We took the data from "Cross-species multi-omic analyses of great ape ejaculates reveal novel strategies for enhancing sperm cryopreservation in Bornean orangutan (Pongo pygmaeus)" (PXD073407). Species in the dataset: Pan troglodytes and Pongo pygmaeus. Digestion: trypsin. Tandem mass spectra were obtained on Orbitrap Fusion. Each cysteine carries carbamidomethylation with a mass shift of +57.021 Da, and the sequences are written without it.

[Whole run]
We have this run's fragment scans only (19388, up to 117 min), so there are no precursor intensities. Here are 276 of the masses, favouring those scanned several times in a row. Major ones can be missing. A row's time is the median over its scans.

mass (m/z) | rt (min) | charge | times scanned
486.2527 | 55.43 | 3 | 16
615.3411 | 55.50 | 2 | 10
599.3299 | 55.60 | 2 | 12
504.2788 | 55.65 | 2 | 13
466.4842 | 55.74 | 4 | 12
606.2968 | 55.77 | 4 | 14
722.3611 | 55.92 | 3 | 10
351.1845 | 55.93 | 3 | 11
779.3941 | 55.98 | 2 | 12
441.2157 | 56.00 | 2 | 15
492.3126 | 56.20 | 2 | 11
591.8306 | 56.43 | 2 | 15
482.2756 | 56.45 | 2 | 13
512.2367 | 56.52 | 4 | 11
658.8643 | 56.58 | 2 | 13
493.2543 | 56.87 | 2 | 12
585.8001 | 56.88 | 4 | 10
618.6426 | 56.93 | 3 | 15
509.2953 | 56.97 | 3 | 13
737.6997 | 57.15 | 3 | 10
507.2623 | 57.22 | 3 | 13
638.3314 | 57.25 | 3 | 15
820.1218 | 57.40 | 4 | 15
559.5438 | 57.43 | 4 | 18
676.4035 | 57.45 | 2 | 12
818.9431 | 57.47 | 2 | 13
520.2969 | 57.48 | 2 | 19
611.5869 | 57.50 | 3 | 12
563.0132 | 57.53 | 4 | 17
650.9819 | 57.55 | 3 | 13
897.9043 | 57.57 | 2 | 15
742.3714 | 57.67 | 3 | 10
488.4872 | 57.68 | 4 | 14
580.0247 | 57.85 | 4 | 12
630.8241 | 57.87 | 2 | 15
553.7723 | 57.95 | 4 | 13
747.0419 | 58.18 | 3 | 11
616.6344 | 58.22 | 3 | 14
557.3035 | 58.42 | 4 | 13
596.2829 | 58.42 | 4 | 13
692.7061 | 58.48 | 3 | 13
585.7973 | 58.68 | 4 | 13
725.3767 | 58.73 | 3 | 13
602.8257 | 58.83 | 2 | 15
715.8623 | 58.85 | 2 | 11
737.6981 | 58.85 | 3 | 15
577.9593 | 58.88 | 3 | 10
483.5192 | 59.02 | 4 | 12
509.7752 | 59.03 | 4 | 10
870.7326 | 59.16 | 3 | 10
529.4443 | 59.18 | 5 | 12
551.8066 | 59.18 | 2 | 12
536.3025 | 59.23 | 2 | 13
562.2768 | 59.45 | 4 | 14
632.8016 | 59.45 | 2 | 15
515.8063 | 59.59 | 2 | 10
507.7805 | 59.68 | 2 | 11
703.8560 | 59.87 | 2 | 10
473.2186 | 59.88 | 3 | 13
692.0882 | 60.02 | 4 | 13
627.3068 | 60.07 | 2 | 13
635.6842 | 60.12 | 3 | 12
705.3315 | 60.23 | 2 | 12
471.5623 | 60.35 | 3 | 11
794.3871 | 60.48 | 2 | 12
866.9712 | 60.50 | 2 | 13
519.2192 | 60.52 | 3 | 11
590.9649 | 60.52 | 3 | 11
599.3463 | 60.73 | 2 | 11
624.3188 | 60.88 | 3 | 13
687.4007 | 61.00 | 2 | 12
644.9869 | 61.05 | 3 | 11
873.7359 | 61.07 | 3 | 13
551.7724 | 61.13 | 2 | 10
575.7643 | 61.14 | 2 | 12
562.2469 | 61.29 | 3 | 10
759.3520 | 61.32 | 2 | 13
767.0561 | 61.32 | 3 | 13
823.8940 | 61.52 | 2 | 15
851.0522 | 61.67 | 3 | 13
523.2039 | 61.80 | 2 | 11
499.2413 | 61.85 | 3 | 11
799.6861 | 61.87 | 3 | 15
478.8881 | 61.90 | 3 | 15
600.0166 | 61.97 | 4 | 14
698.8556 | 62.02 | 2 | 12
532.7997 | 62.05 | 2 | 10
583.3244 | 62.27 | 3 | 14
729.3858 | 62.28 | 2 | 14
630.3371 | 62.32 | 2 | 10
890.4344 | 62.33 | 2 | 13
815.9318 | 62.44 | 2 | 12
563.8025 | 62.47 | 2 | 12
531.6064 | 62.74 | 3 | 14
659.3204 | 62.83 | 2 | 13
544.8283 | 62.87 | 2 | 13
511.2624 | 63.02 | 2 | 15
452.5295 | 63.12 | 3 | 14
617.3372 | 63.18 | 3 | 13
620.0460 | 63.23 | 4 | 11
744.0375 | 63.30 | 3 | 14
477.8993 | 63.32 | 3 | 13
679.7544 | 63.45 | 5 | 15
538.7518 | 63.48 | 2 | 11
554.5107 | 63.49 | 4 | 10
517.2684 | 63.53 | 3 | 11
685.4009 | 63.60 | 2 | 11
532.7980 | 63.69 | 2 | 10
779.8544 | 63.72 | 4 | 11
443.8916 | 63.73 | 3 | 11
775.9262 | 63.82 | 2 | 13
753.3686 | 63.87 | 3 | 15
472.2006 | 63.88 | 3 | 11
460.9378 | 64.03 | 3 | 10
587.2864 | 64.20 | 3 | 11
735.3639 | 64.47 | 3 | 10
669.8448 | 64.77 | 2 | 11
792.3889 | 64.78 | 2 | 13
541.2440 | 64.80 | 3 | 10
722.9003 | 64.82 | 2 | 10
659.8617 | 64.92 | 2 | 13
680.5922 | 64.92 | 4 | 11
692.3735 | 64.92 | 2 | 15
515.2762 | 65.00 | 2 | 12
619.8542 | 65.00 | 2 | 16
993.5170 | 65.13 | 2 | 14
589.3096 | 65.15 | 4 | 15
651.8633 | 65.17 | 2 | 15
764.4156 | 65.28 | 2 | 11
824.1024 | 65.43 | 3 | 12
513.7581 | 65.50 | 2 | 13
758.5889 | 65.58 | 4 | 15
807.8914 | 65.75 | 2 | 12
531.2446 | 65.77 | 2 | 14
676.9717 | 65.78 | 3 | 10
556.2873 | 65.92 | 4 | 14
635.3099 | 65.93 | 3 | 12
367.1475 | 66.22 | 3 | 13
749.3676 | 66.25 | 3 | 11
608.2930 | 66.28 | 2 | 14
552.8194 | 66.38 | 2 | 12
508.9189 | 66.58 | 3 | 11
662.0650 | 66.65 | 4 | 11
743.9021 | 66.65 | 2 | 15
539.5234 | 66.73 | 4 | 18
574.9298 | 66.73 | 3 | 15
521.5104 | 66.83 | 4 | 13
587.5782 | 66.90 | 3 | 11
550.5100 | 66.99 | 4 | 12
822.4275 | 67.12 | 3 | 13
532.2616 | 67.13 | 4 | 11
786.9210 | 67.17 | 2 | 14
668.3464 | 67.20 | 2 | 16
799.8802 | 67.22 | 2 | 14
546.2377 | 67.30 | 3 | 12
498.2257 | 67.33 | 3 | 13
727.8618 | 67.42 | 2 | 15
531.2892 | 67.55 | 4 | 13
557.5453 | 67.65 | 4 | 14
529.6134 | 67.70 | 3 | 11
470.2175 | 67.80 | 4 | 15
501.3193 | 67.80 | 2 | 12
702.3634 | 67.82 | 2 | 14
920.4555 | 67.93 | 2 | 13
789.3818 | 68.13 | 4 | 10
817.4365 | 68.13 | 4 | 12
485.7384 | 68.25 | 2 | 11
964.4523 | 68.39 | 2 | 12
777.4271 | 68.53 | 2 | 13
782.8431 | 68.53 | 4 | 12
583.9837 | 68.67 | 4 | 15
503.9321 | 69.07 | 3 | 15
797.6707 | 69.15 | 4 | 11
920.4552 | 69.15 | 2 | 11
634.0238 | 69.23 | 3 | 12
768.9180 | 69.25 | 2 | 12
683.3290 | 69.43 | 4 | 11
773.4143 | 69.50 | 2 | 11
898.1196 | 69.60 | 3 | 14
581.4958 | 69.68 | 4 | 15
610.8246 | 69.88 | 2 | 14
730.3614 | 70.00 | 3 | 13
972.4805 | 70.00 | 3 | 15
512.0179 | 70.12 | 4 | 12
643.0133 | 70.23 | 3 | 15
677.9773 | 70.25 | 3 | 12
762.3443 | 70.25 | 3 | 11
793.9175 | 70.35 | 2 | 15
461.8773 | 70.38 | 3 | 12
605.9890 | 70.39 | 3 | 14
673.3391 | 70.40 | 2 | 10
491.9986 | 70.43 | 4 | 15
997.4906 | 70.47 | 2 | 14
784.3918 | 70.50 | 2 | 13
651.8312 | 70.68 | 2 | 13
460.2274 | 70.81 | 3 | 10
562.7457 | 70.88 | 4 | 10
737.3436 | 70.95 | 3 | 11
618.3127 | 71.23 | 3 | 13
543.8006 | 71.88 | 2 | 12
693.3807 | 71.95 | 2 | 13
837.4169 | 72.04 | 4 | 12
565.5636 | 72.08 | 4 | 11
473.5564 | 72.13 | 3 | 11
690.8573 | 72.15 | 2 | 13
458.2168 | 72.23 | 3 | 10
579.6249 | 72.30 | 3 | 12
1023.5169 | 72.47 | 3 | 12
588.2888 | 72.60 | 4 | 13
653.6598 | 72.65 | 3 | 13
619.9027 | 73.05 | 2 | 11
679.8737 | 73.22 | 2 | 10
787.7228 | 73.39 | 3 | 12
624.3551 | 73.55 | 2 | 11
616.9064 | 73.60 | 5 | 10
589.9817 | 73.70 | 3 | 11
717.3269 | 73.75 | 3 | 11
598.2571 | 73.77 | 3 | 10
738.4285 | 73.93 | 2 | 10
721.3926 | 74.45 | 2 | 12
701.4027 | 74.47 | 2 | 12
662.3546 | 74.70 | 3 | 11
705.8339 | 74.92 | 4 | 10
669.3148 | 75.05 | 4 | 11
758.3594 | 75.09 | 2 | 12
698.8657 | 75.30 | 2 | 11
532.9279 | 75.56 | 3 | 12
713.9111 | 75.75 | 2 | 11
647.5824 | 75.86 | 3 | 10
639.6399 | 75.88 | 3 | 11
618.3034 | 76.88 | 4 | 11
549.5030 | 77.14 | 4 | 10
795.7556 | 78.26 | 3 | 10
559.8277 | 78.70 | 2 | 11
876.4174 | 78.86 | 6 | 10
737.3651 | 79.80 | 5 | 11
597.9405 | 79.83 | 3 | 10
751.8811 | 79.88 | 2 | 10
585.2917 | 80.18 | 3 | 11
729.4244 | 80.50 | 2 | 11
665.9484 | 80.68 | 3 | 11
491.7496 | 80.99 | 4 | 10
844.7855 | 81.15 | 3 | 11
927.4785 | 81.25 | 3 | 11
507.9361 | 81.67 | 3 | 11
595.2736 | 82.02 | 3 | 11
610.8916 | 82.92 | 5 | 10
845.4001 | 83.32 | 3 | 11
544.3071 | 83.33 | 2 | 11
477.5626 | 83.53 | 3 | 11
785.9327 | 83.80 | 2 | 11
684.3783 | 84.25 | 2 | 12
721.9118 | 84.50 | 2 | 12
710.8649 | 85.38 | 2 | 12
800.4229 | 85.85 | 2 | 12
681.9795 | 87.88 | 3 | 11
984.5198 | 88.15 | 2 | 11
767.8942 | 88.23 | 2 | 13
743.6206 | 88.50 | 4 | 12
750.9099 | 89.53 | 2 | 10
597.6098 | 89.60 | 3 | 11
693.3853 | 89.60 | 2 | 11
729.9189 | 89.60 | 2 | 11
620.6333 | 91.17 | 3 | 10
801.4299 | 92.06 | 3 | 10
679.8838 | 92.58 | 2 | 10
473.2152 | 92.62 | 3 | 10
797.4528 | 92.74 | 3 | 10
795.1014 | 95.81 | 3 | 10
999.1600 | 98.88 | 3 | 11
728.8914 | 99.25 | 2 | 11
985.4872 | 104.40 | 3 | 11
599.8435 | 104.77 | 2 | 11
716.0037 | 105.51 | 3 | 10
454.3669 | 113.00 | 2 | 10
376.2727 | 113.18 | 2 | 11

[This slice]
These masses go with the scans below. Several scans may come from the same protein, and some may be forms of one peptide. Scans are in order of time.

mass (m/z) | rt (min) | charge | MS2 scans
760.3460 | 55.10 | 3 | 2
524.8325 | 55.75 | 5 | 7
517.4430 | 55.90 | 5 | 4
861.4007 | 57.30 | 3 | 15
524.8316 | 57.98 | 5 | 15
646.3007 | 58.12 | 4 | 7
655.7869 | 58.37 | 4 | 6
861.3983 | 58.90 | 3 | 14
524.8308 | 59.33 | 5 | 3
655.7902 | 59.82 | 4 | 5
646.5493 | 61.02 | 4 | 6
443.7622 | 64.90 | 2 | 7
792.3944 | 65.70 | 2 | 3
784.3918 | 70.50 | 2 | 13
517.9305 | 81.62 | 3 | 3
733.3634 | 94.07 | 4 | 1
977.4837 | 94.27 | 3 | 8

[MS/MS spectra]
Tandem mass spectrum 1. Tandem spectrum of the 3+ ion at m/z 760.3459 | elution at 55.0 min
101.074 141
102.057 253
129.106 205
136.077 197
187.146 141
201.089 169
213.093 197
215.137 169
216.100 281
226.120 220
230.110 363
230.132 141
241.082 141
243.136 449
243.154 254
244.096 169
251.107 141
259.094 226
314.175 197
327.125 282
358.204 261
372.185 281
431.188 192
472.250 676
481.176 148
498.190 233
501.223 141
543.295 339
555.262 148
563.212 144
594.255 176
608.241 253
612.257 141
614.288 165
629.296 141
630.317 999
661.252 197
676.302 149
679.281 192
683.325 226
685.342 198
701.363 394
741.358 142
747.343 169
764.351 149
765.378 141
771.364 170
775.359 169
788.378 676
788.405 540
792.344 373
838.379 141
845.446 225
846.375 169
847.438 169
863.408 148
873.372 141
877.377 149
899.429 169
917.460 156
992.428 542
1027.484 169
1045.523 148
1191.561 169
Peak identities:
ion	m/z
y2	230.110
y3	358.204
y4	472.250
y5	543.295
y6	630.317
y7	701.363
y8	788.378
b2	251.107
b6	608.241
b7	679.281
b8	792.344
b10	992.428
y8-NH3	771.364
y9-NH3	899.429
y10-H2O	1027.484
y17-NH3^2	863.408
b7-H2O	661.252
b9-NH3	846.375
a8	764.351
immonium Y	136.077
Candidates:
1. YSNDGAALAELEEQSASANKPN [99%]
Protein: AKAP4 isoform 1 (CK820_G0047716, A0A2J8JH75)

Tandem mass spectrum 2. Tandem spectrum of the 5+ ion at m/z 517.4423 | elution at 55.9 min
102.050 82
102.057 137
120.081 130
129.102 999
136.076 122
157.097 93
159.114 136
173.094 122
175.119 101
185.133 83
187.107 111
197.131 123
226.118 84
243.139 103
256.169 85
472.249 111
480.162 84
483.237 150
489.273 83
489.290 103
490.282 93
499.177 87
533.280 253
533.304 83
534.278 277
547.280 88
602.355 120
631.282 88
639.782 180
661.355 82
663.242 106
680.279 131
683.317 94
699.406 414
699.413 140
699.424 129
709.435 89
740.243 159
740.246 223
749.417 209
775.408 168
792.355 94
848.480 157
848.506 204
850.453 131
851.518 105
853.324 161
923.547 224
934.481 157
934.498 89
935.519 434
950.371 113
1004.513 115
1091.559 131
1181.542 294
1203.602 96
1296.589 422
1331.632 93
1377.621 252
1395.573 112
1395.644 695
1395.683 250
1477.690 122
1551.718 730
Peak identities:
ion	m/z
y1	175.119
y4	533.280
y6	775.408
y9	1004.513
y10	1091.559
y13	1477.690
b8	792.355
y12-NH3	1331.632
immonium F	120.081
immonium Y	136.076
Candidates:
1. YSNDGAALAELEEQSASANKPNFR at M+1 [80%]
2. YSN(+0.98)DGAALAELEEQSASANKPNFR [5%]
Protein: AKAP4 isoform 1 (CK820_G0047716, A0A2J8JH75)

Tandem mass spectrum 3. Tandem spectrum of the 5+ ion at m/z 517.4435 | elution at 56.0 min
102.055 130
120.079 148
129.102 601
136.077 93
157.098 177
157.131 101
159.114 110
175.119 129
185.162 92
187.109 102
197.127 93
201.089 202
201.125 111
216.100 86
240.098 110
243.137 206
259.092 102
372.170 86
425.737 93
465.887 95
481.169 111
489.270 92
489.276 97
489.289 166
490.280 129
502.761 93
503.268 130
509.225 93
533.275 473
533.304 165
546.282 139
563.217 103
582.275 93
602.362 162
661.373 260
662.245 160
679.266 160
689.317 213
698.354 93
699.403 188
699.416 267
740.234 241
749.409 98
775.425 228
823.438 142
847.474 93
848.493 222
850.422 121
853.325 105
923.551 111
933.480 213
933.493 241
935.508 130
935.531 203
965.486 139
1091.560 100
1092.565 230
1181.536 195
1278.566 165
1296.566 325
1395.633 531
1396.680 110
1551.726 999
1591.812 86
Peak identities:
ion	m/z
y1	175.119
y4	533.275
y5	661.373
y6	775.425
y8	933.493
y9^2	502.761
y10	1091.560
y10^2	546.282
b7	679.266
b7-NH3	662.245
immonium E	102.055
immonium F	120.079
immonium Y	136.077
y10 13C	1092.565
Candidates:
1. YSNDGAALAELEEQSASANKPNFR at M+1 [90%]
Protein: AKAP4 isoform 1 (CK820_G0047716, A0A2J8JH75)

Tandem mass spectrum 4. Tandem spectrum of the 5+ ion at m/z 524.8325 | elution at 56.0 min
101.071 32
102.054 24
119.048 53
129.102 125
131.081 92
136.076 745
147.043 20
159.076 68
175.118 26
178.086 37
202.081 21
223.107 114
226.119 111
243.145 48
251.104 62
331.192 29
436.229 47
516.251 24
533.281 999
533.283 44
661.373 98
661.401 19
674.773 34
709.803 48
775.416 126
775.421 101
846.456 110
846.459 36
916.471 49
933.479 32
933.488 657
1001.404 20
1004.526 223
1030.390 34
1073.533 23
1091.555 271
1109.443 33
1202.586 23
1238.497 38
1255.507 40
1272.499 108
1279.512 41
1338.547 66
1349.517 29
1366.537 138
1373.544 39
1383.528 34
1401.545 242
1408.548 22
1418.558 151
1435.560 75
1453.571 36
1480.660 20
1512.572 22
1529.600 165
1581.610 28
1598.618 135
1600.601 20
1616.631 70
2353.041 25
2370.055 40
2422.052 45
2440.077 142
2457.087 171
Peak identities:
ion	m/z
y1	175.118
y3	436.229
y4	533.283
y5	661.373
y5^2	331.192
y6	775.421
y7	846.459
y8	933.488
y9	1004.526
y10	1091.555
y22	2370.055
y23	2457.087
b2	251.104
b12	1272.499
b13	1401.545
b14	1529.600
b15	1616.631
y4-NH3	516.251
y8-NH3	916.471
y11-NH3	1202.586
y22-NH3	2353.041
y23-NH3	2440.077
b13-H2O	1383.528
b14-NH3	1512.572
b15-H2O	1598.618
a2	223.107
a13	1373.544
SA-CO internal	131.081
SA internal	159.076
SN internal	202.081
NK internal	243.145
immonium Q	101.071
immonium E	102.054
immonium Y	136.076
Candidates:
1. YSNDGAALAELEEQSASANKPNFR with a calcium ion in place of two protons (+37.947 Da); the site is not settled [90%]
Protein: AKAP4 isoform 1 (CK820_G0047716, A0A2J8JH75)

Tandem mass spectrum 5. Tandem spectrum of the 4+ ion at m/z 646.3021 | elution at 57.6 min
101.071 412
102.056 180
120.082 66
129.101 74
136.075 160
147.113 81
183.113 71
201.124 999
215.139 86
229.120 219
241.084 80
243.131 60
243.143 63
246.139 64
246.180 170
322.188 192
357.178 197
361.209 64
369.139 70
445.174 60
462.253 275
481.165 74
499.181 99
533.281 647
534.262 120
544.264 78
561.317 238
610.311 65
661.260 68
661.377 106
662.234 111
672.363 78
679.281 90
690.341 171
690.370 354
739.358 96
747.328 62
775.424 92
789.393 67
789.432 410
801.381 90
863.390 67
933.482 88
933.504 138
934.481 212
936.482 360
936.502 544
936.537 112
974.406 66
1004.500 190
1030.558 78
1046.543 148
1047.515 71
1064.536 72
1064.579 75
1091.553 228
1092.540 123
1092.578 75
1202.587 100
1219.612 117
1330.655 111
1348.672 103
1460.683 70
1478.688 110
Relative to scan 4, this peptide measures about 37.95 Da lighter. Recurring here: that scan's y4, y5, y6, y8 and y10.
Peak identities:
ion	m/z
y2	322.188
y4	533.281
y5	661.377
y6	775.424
y8	933.482
y10	1091.553
y11	1219.612
y11^2	610.311
y12	1348.672
y13^2	739.358
b7	679.281
b9	863.390
y11-NH3	1202.587
y12-H2O	1330.655
y13-NH3	1460.683
b7-H2O	661.260
b7-NH3	662.234
b10-H2O	974.406
immonium Q	101.071
immonium E	102.056
immonium F	120.082
immonium Y	136.075
Candidates:
1. YSNDGAALAELEEQSASANKPNFR [90%]
Protein: AKAP4 isoform 1 (CK820_G0047716, A0A2J8JH75)
Likely also present: DLQFVEVTDVK, 2+, precursor 646.83. Ions: y1 147.113, b2 229.120, y2 246.180, b3 357.178, y3 361.209, y4 462.253, y6 690.370, y7 789.432, y8 936.502

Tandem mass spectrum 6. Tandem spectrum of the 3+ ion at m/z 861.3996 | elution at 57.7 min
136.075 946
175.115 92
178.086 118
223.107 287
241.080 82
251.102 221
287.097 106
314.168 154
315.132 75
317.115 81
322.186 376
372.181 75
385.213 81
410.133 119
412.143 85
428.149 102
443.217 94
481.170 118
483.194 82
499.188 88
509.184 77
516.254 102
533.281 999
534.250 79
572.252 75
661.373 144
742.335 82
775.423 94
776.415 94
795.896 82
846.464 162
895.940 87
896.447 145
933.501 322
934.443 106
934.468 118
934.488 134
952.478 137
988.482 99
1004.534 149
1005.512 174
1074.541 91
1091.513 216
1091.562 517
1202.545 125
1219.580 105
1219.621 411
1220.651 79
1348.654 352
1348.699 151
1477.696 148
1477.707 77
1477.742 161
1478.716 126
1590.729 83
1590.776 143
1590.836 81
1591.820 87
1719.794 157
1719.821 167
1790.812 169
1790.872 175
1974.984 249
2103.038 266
Same neutral mass as scan 5, at another charge and at about the same time. Recurring here: that scan's y2, y4, y5, y6, y8, y10, y11 and y12.
Peak identities:
ion	m/z
y2	322.186
y4	533.281
y5	661.373
y6	775.423
y7	846.464
y8	933.501
y9	1004.534
y10	1091.562
y11	1219.621
y12	1348.654
y13	1477.707
y14	1590.776
y14^2	795.896
y15	1719.821
y16	1790.872
y16^2	895.940
y17^2	952.478
y18	1974.984
y20	2103.038
b2	251.102
y4-NH3	516.254
y10-NH3	1074.541
a2	223.107
NDG internal	287.097
LAE internal	314.168
DGAA internal	315.132
immonium Y	136.075
y16^2 13C	896.447
y13 13C	1478.716
Candidates:
1. YSNDGAALAELEEQSASANKPNFR [99%]
Protein: AKAP4 isoform 1 (CK820_G0047716, A0A2J8JH75)

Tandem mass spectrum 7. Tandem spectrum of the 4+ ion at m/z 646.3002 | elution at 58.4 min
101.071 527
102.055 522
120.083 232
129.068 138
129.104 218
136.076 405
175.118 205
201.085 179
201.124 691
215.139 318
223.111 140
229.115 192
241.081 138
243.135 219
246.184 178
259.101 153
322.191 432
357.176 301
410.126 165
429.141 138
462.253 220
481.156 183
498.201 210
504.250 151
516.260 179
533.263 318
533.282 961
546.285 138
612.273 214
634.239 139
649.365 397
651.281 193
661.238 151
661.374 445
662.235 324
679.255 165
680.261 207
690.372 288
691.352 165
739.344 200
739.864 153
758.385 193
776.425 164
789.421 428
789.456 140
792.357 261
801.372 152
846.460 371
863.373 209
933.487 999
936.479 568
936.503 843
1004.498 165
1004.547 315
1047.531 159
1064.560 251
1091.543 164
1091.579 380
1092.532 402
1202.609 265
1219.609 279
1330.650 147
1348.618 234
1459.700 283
Same neutral mass as scan 6, in a different charge state. The peaks in common include scan 6's y2, y4, y5, y7, y8, y9, y10 and y11.
Peak identities:
ion	m/z
y1	175.118
y2	322.191
y4	533.282
y5	661.374
y7	846.460
y8	933.487
y9	1004.547
y10	1091.543
y10^2	546.285
y11	1219.609
y13^2	739.344
b8	792.357
b9	863.373
y4-NH3	516.260
y6-NH3	758.385
y11-NH3	1202.609
y12-H2O	1330.650
y13-H2O	1459.700
b7-NH3	662.235
a2	223.111
immonium Q	101.071
immonium E	102.055
immonium F	120.083
immonium Y	136.076
Candidates:
1. YSNDGAALAELEEQSASANKPNFR [99%]
Protein: AKAP4 isoform 1 (CK820_G0047716, A0A2J8JH75)

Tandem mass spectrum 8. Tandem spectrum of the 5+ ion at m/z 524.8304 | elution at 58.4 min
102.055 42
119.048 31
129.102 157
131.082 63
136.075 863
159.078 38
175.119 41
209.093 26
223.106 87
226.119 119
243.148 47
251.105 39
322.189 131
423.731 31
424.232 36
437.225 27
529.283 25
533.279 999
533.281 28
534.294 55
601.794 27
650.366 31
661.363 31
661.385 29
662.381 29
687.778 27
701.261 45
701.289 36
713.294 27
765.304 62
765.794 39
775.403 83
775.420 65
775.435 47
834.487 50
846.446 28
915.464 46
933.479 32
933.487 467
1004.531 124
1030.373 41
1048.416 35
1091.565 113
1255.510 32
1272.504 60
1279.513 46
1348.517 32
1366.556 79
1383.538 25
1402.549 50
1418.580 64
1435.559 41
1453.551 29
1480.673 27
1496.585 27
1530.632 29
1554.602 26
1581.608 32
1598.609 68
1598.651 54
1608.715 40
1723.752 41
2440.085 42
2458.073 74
Same precursor as scan 4, but 2 min later. A modification may sit on another residue here, which would move the fragments between the two sites. Recurring here: that scan's y1, y4, y5, y6, y7, y8, y9 and y10.
Peak identities:
ion	m/z
y1	175.119
y2	322.189
y4	533.281
y5	661.385
y6	775.420
y7	846.446
y7^2	423.731
y8	933.487
y9	1004.531
y10	1091.565
b2	251.105
b10	1030.373
b12	1272.504
y8-H2O	915.464
y11-NH3^2	601.794
y23-NH3	2440.085
b13-H2O	1383.538
b15-H2O	1598.609
a2	223.106
SA-CO internal	131.082
SA internal	159.078
immonium E	102.055
immonium Y	136.075
Candidates:
1. YSNDGAALAELEEQSASANKPNFR + a calcium ion in place of two protons (+37.947 Da) (site open) [90%]
Protein: AKAP4 isoform 1 (CK820_G0047716, A0A2J8JH75)

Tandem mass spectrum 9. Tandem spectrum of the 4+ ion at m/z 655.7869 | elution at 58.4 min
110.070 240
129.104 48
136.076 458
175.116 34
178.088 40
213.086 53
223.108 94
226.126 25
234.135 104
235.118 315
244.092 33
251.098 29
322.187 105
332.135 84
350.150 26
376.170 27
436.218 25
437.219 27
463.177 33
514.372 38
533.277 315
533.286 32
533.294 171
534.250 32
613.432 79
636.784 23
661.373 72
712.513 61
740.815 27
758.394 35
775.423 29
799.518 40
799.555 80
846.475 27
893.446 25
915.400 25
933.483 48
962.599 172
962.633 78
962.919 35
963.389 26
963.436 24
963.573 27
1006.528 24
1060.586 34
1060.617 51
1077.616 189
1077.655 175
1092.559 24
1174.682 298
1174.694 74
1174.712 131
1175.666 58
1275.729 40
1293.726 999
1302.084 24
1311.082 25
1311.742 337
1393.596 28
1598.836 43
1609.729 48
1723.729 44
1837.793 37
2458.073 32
Peak identities:
ion	m/z
y1	175.116
y2	322.187
y4	533.286
y5	661.373
y6	775.423
y7	846.475
y8	933.483
b2	251.098
y6-NH3	758.394
a2	223.108
immonium Y	136.076
Candidates:
1. YSNDGAALAELEEQSASANKPNFR with a calcium ion in place of two protons (+37.947 Da); the site is not settled [40%]
Protein: AKAP4 isoform 1 (CK820_G0047716, A0A2J8JH75), if the peptide is right

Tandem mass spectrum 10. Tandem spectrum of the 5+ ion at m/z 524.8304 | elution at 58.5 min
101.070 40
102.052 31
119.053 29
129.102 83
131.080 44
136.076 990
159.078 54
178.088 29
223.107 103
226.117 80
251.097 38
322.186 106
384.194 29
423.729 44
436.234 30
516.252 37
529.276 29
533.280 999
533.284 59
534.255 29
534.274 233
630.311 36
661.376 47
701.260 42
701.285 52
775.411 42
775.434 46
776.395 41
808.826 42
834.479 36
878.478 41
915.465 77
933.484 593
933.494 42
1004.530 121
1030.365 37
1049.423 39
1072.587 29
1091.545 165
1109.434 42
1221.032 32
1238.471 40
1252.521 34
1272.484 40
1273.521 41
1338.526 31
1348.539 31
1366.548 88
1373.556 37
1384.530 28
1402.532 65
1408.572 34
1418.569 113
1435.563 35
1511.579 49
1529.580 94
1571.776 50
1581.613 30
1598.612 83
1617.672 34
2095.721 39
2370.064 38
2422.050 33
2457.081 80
Same precursor as scan 8 and at about the same time. A modification may sit on another residue here, which would move the fragments between the two sites. The peaks in common include that scan's y2, y4, y5, y6, y7^2, y8, y9 and y10.
Peak identities:
ion	m/z
y2	322.186
y3	436.234
y4	533.284
y5	661.376
y6	775.411
y7^2	423.729
y8	933.494
y9	1004.530
y10	1091.545
y22	2370.064
y23	2457.081
b10	1030.365
b12	1272.484
b14	1529.580
y4-NH3	516.252
y8-H2O	915.465
b13-NH3	1384.530
b14-H2O	1511.579
b15-H2O	1598.612
a2	223.107
immonium Q	101.070
immonium Y	136.076
Candidates:
1. YSNDGAALAELEEQSASANKPNFR plus a calcium ion in place of two protons (+37.947 Da), site not determined [90%]
Protein: AKAP4 isoform 1 (CK820_G0047716, A0A2J8JH75)

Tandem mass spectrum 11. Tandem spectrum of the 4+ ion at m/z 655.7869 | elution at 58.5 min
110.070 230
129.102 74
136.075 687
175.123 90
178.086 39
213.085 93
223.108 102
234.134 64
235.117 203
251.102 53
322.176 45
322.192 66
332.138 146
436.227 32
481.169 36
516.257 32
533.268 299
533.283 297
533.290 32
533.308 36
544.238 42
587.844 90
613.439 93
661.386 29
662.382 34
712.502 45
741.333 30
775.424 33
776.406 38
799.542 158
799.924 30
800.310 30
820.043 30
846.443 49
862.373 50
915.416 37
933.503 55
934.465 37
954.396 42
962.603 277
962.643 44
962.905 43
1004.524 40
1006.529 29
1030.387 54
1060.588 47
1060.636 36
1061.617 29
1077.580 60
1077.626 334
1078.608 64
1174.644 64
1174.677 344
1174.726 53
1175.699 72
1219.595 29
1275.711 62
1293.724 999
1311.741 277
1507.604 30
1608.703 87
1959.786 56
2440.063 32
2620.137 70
Peak identities:
ion	m/z
y2	322.192
y3	436.227
y4	533.283
y5	661.386
y6	775.424
y7	846.443
y8	933.503
y9	1004.524
y11	1219.595
b2	251.102
b10	1030.387
b19	1959.786
y4-NH3	516.257
y23-NH3	2440.063
a2	223.108
immonium Y	136.075
Candidates:
1. YSNDGAALAELEEQSASANKPNFR with a calcium ion in place of two protons (+37.947 Da); the site is not settled [40%]
Protein: AKAP4 isoform 1 (CK820_G0047716, A0A2J8JH75), if the peptide is right

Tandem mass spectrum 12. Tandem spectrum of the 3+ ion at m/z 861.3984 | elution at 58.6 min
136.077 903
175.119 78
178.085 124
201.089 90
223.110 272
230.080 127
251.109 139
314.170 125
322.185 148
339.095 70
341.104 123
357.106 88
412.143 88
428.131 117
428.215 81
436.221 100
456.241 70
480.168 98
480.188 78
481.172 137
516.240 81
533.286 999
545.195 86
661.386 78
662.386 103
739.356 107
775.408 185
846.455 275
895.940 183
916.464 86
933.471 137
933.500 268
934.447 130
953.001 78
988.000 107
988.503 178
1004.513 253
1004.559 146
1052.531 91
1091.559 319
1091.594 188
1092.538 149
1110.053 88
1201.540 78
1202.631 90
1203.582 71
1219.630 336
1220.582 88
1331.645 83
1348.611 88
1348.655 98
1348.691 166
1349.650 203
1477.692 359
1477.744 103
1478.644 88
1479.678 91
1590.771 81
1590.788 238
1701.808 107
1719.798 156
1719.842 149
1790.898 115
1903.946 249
Same neutral mass as scan 7, in a different charge state and at about the same time. Recurring here: that scan's y2, y4, y5, y7, y8, y10, y11 and y13^2.
Peak identities:
ion	m/z
y1	175.119
y2	322.185
y4	533.286
y5	661.386
y6	775.408
y7	846.455
y8	933.500
y9	1004.513
y10	1091.559
y11	1219.630
y12	1348.655
y13	1477.692
y13^2	739.356
y14	1590.788
y15	1719.842
y16	1790.898
y16^2	895.940
y17	1903.946
y18^2	988.000
b4	480.168
y8-NH3	916.464
y12-NH3	1331.645
y15-H2O	1701.808
a2	223.110
AE internal	201.089
LAE internal	314.170
immonium Y	136.077
y18^2 13C	988.503
Candidates:
1. YSNDGAALAELEEQSASANKPNFR [99%]
Protein: AKAP4 isoform 1 (CK820_G0047716, A0A2J8JH75)

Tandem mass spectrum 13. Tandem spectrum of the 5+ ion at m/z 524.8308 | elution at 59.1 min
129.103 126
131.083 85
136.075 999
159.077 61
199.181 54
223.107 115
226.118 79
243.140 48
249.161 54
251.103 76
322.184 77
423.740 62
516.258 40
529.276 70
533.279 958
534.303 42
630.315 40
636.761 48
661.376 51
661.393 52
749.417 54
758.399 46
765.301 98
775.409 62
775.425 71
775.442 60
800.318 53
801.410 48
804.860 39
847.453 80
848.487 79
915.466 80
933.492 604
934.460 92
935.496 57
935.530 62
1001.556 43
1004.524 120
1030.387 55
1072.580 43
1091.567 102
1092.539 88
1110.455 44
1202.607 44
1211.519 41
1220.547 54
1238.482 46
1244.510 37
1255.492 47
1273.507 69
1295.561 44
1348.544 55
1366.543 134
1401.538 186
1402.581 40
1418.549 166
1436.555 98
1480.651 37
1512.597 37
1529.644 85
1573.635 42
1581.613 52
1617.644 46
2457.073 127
The same precursor as scan 8. Shared peaks include that scan's y2, y4, y5, y6, y7^2, y8, y9 and y10.
Peak identities:
ion	m/z
y2	322.184
y4	533.279
y5	661.376
y6	775.425
y7^2	423.740
y8	933.492
y9	1004.524
y10	1091.567
y23	2457.073
b2	251.103
b10	1030.387
b13	1401.538
y4-NH3	516.258
y6-NH3	758.399
y8-H2O	915.466
y11-NH3	1202.607
y23-NH3^2	1220.547
b12-NH3	1255.492
b14-NH3	1512.597
a2	223.107
SA internal	159.077
immonium Y	136.075
Candidates:
1. YSNDGAALAELEEQSASANKPNFR and a calcium ion in place of two protons (+37.947 Da), position not fixed by the fragments [90%]
Protein: AKAP4 isoform 1 (CK820_G0047716, A0A2J8JH75)

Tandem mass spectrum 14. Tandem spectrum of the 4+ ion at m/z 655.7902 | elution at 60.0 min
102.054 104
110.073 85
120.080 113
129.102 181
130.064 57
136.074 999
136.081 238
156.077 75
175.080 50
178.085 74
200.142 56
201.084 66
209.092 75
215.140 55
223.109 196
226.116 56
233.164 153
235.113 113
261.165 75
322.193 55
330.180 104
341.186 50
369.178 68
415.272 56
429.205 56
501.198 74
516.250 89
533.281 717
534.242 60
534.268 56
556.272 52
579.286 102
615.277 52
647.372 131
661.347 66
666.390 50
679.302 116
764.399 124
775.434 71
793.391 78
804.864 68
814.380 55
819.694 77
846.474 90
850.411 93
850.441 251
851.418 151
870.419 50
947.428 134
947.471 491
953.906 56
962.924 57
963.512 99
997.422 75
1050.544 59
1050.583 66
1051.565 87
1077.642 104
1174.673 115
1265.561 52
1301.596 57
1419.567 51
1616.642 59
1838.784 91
Peak identities: none made
Candidates: no reliable match

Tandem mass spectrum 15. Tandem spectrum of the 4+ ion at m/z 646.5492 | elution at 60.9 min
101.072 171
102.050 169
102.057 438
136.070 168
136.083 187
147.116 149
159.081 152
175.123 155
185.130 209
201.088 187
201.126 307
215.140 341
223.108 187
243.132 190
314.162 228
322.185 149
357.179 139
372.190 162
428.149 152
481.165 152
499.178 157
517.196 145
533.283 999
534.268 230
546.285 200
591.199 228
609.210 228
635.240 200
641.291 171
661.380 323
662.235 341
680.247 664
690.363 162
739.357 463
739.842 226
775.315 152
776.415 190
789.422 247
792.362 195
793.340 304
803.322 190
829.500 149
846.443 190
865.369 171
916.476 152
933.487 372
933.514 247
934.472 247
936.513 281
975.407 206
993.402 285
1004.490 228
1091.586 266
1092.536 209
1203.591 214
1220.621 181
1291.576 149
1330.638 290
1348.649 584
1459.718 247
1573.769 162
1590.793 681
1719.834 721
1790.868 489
Relative to scan 5, the neutral mass is about 0.99 Da heavier. Shared peaks include scan 5's y2, y4, y5, y8, y12 and y13^2.
Peak identities:
ion	m/z
y2	322.185
y4	533.283
y5	661.380
y7	846.443
y8	933.487
y10^2	546.285
y12	1348.649
y13^2	739.357
y14	1590.793
y15	1719.834
y16	1790.868
b4	481.165
b6	609.210
b7	680.247
b8	793.340
b10	993.402
y8-NH3	916.476
y12-H2O	1330.638
y13-H2O	1459.718
y14-NH3	1573.769
b6-H2O	591.199
b7-H2O	662.235
b8-H2O	775.315
b10-H2O	975.407
a2	223.108
AL internal	185.130
AE internal	201.088
EL-CO internal	215.140
EL internal	243.132
immonium Q	101.072
Candidates:
1. YSN(+0.98)DGAALAELEEQSASANKPNFR [90%]
Protein: AKAP4 isoform 1 (CK820_G0047716, A0A2J8JH75)

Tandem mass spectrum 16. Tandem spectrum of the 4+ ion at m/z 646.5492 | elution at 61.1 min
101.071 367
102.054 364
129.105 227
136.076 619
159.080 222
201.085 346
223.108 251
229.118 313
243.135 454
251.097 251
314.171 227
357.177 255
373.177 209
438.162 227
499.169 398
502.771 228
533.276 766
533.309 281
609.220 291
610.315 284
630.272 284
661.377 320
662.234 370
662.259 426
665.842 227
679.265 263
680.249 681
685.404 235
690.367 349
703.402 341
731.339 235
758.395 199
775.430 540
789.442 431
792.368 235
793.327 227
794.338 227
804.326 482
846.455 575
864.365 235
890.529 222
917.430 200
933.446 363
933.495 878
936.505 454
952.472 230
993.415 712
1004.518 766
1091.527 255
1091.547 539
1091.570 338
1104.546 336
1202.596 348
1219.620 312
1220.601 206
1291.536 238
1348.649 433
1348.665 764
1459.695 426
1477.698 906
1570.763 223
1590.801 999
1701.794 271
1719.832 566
The same precursor as scan 15 and at about the same time. Recurring here: scan 15's b10, y4, y5, y7, y8, y12, y14 and y15.
Peak identities:
ion	m/z
y4	533.276
y5	661.377
y6	775.430
y7	846.455
y8	933.495
y9	1004.518
y9^2	502.771
y10	1091.570
y11	1219.620
y11^2	610.315
y12	1348.665
y13	1477.698
y14	1590.801
y15	1719.832
y17^2	952.472
b6	609.220
b7	680.249
b8	793.327
b9	864.365
b10	993.415
y6-NH3	758.395
y11-NH3	1202.596
y13-H2O	1459.695
y15-H2O	1701.794
b7-H2O	662.234
a2	223.108
AE internal	201.085
EL internal	243.135
LAE internal	314.171
immonium Q	101.071
immonium E	102.054
immonium Y	136.076
Candidates:
1. YSN(+0.98)DGAALAELEEQSASANKPNFR [90%]
Protein: AKAP4 isoform 1 (CK820_G0047716, A0A2J8JH75)

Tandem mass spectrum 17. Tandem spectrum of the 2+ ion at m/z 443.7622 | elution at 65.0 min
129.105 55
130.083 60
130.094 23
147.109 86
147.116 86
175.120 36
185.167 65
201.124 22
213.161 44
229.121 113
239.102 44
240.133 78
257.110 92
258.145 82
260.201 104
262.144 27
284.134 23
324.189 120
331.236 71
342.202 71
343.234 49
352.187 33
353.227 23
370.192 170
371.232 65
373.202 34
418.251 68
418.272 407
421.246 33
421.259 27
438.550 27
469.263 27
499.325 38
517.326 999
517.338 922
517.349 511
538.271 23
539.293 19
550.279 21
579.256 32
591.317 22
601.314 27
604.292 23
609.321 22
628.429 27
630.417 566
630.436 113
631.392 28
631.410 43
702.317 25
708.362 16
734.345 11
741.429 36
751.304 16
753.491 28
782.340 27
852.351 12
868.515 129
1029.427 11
Peak identities:
ion	m/z
y2	260.201
y3	331.236
y4	418.272
y5	517.338
y6	630.417
b2	257.110
b3	370.192
b4	469.263
y4-NH3^2	201.124
y5-H2O	499.325
b2-H2O	239.102
b3-H2O	352.187
b6-H2O	609.321
a2	229.121
a3	342.202
IV-CO internal	185.167
IV internal	213.161
VSA-H2O internal	240.133
VSA internal	258.145
IVSA internal	371.232
Candidates:
1. (+27.99)-DLIVSALK [60%]
Protein: AKAP4 isoform 1 (CK820_G0047716, A0A2J8JH75), if the peptide is right

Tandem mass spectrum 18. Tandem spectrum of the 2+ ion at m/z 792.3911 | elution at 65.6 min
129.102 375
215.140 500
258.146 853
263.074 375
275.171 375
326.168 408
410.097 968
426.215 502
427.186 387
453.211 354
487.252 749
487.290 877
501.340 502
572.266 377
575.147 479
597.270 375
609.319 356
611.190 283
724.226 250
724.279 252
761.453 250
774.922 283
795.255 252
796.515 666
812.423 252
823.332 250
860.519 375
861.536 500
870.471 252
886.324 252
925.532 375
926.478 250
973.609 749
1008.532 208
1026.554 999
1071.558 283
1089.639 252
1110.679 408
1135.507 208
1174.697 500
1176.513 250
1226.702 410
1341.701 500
Peak identities:
ion	m/z
y2	275.171
y4	501.340
y6	761.453
y7	860.519
y8	973.609
y10	1174.697
b5	611.190
b6	724.279
b7	823.332
y1-H2O	129.102
y2-NH3	258.146
Candidates:
1. MDM(+31.99)SNIVLM(+15.99)LIQK [70%]
2. M(+31.99)DMSNIVLM(+15.99)LIQK [15%]
Protein: AKAP4 isoform 1 (CK820_G0047716, A0A2J8JH75)

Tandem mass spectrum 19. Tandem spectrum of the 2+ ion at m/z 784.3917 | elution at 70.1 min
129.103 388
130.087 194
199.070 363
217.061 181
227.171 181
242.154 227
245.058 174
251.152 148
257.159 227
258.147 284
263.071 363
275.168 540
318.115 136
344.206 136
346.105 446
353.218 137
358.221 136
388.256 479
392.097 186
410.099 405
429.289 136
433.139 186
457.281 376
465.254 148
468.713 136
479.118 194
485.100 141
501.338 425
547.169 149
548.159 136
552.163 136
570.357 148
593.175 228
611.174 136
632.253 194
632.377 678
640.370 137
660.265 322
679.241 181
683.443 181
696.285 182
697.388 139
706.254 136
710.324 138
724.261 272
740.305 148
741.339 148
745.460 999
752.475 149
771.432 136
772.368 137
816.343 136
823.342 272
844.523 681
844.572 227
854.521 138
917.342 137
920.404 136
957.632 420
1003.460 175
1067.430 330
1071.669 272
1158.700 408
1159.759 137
Peak identities:
ion	m/z
y2	275.168
y3	388.256
y4	501.338
y5	632.377
y6	745.460
y7	844.523
y8	957.632
y9	1071.669
y10	1158.700
b2	263.071
b3	410.099
b5	611.174
b6	724.261
b7	823.342
y1-H2O	129.103
y1-NH3	130.087
y2-H2O	257.159
y2-NH3	258.147
b2-CH4SO	199.070
b2-H2O	245.058
b3-CH4SO	346.105
b3-H2O	392.097
b4-CH4SO	433.139
b4-H2O	479.118
b5-H2O	593.175
b6-CH4SO	660.265
b6-H2O	706.254
b9-CH4SO	1003.460
IVLM internal	457.281
Candidates:
1. M(+15.99)DM(+15.99)SNIVLMLIQK [99%]
Protein: AKAP4 isoform 1 (CK820_G0047716, A0A2J8JH75)

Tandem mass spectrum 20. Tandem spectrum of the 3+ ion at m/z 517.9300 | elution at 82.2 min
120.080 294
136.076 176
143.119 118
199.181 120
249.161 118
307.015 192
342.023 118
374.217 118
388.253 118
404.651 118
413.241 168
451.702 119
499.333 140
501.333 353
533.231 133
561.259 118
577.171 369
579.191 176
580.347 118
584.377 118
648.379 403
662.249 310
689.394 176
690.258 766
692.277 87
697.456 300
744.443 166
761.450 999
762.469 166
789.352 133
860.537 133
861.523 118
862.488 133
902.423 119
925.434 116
Peak identities:
ion	m/z
y3	388.253
y4	501.333
y5	648.379
y6	761.450
y7	860.537
b5	579.191
b6	692.277
y5-CH4SO	584.377
y6-NH3	744.443
Candidates:
1. MDMSNIVLM(+15.99)LIQK [99%]
Protein: AKAP4 isoform 1 (CK820_G0047716, A0A2J8JH75)

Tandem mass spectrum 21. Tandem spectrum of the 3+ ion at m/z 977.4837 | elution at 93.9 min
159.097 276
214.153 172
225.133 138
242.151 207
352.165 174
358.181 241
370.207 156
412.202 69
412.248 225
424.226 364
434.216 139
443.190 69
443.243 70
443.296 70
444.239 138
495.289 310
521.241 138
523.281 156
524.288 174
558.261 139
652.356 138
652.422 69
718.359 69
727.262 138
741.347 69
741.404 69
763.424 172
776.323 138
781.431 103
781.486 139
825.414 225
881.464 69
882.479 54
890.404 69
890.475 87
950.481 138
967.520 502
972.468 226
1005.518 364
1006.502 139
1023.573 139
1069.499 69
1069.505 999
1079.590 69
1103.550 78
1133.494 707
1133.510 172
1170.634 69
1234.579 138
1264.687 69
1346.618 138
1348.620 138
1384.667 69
Peak identities:
ion	m/z
y6	776.323
y9	1133.494
y11	1346.618
y15^2	890.404
b2	242.151
b3	370.207
b8	967.520
y7-CH4SO	825.414
y9-CH4SO	1069.499
b5-NH3	523.281
a2	214.153
PM(+15.99)L internal	358.181
PM(+15.99)LY internal	521.241
Candidates:
1. QLQAVLQWIAASQFNVPM(+15.99)LYFM(+15.99)GDK [90%]
Protein: AKAP4 isoform 1 (CK820_G0047716, A0A2J8JH75)

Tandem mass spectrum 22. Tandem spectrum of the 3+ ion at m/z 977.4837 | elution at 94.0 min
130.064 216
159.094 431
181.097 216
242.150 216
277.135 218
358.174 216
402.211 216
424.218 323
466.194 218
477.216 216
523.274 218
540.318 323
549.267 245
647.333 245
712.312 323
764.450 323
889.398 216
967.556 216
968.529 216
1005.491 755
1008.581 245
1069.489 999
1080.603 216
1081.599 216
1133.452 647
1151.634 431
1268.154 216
Peak identities:
ion	m/z
y4	466.194
y7	889.398
b2	242.150
b5	540.318
b9	1080.603
b10	1151.634
y9-CH4SO	1069.489
b4-NH3	424.218
b5-NH3	523.274
PM(+15.99)L internal	358.174
immonium W	159.094
b9 13C	1081.599
Candidates:
1. QLQAVLQWIAASQFNVPM(+15.99)LYFM(+15.99)GDK [90%]
Protein: AKAP4 isoform 1 (CK820_G0047716, A0A2J8JH75)

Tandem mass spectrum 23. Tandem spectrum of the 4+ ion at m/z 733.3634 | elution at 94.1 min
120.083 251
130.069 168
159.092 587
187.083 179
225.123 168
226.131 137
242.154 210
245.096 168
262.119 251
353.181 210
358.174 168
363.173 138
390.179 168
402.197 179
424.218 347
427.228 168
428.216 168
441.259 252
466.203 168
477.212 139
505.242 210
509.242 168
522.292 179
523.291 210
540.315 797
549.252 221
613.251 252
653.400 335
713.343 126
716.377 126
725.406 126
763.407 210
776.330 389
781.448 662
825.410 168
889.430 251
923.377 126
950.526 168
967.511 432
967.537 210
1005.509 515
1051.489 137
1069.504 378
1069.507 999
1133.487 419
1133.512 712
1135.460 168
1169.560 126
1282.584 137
The same neutral mass as scan 21, in a different charge state and at about the same time. Recurring here: scan 21's b2, b8, y6 and y9.
Peak identities:
ion	m/z
y4	466.203
y6	776.330
y7	889.430
y9	1133.512
b2	242.154
b5	540.315
b6	653.400
b7	781.448
b8	967.537
y4-CH4SO	402.197
y9-CH4SO	1069.504
b2-NH3	225.123
b3-NH3	353.181
b4-NH3	424.218
b5-NH3	523.291
b8-NH3	950.526
PM(+15.99) internal	245.096
FN internal	262.119
AASQ internal	358.174
QFN internal	390.179
SQFN internal	477.212
immonium F	120.083
immonium W	159.092
Candidates:
1. QLQAVLQWIAASQFNVPM(+15.99)LYFM(+15.99)GDK [90%]
Protein: AKAP4 isoform 1 (CK820_G0047716, A0A2J8JH75)

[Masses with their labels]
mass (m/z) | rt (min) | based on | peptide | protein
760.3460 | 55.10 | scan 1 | YSNDGAALAELEEQSASANKPN | AKAP4 isoform 1 (A0A2J8JH75)
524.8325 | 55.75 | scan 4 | YSNDGAALAELEEQSASANKPNFR with a calcium ion in place of two protons (+37.947 Da); the site is not settled | AKAP4 isoform 1 (A0A2J8JH75)
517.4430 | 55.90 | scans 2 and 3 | YSNDGAALAELEEQSASANKPNFR at M+1 | AKAP4 isoform 1 (A0A2J8JH75)
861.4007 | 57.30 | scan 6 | YSNDGAALAELEEQSASANKPNFR | AKAP4 isoform 1 (A0A2J8JH75)
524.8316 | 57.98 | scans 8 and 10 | YSNDGAALAELEEQSASANKPNFR + a calcium ion in place of two protons (+37.947 Da) (site open) | AKAP4 isoform 1 (A0A2J8JH75)
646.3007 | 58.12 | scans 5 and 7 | YSNDGAALAELEEQSASANKPNFR | AKAP4 isoform 1 (A0A2J8JH75)
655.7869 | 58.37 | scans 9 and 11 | YSNDGAALAELEEQSASANKPNFR + a calcium ion in place of two protons (+37.947 Da) (site open) (only a guess) | AKAP4 isoform 1 (A0A2J8JH75), if the peptide is right
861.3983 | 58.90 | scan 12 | YSNDGAALAELEEQSASANKPNFR | AKAP4 isoform 1 (A0A2J8JH75)
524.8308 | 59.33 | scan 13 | YSNDGAALAELEEQSASANKPNFR, carrying a calcium ion in place of two protons (+37.947 Da) at an undetermined site | AKAP4 isoform 1 (A0A2J8JH75)
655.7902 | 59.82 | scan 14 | not assigned | -
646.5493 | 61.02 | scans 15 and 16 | YSN(+0.98)DGAALAELEEQSASANKPNFR | AKAP4 isoform 1 (A0A2J8JH75)
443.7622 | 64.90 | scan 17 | (+27.99)-DLIVSALK (uncertain) | AKAP4 isoform 1 (A0A2J8JH75), if the peptide is right
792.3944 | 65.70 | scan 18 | MDM(+31.99)SNIVLM(+15.99)LIQK (site uncertain) | AKAP4 isoform 1 (A0A2J8JH75)
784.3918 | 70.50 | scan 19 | M(+15.99)DM(+15.99)SNIVLMLIQK | AKAP4 isoform 1 (A0A2J8JH75)
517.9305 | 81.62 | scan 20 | MDMSNIVLM(+15.99)LIQK | AKAP4 isoform 1 (A0A2J8JH75)
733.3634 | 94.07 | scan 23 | QLQAVLQWIAASQFNVPM(+15.99)LYFM(+15.99)GDK | AKAP4 isoform 1 (A0A2J8JH75)
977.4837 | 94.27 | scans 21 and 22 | QLQAVLQWIAASQFNVPM(+15.99)LYFM(+15.99)GDK | AKAP4 isoform 1 (A0A2J8JH75)

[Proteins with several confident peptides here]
- Scans 1, 2, 3, 4, 5, 6, 7, 8, 10, 12, 13, 15, 16, 18, 19, 20, 21, 22 and 23: 4 peptides of AKAP4 isoform 1 (CK820_G0047716, A0A2J8JH75). These scans cover residues 624-636, 714-737 and 773-797 of its 854 residues. Scans 9, 11 and 17 may belong here too.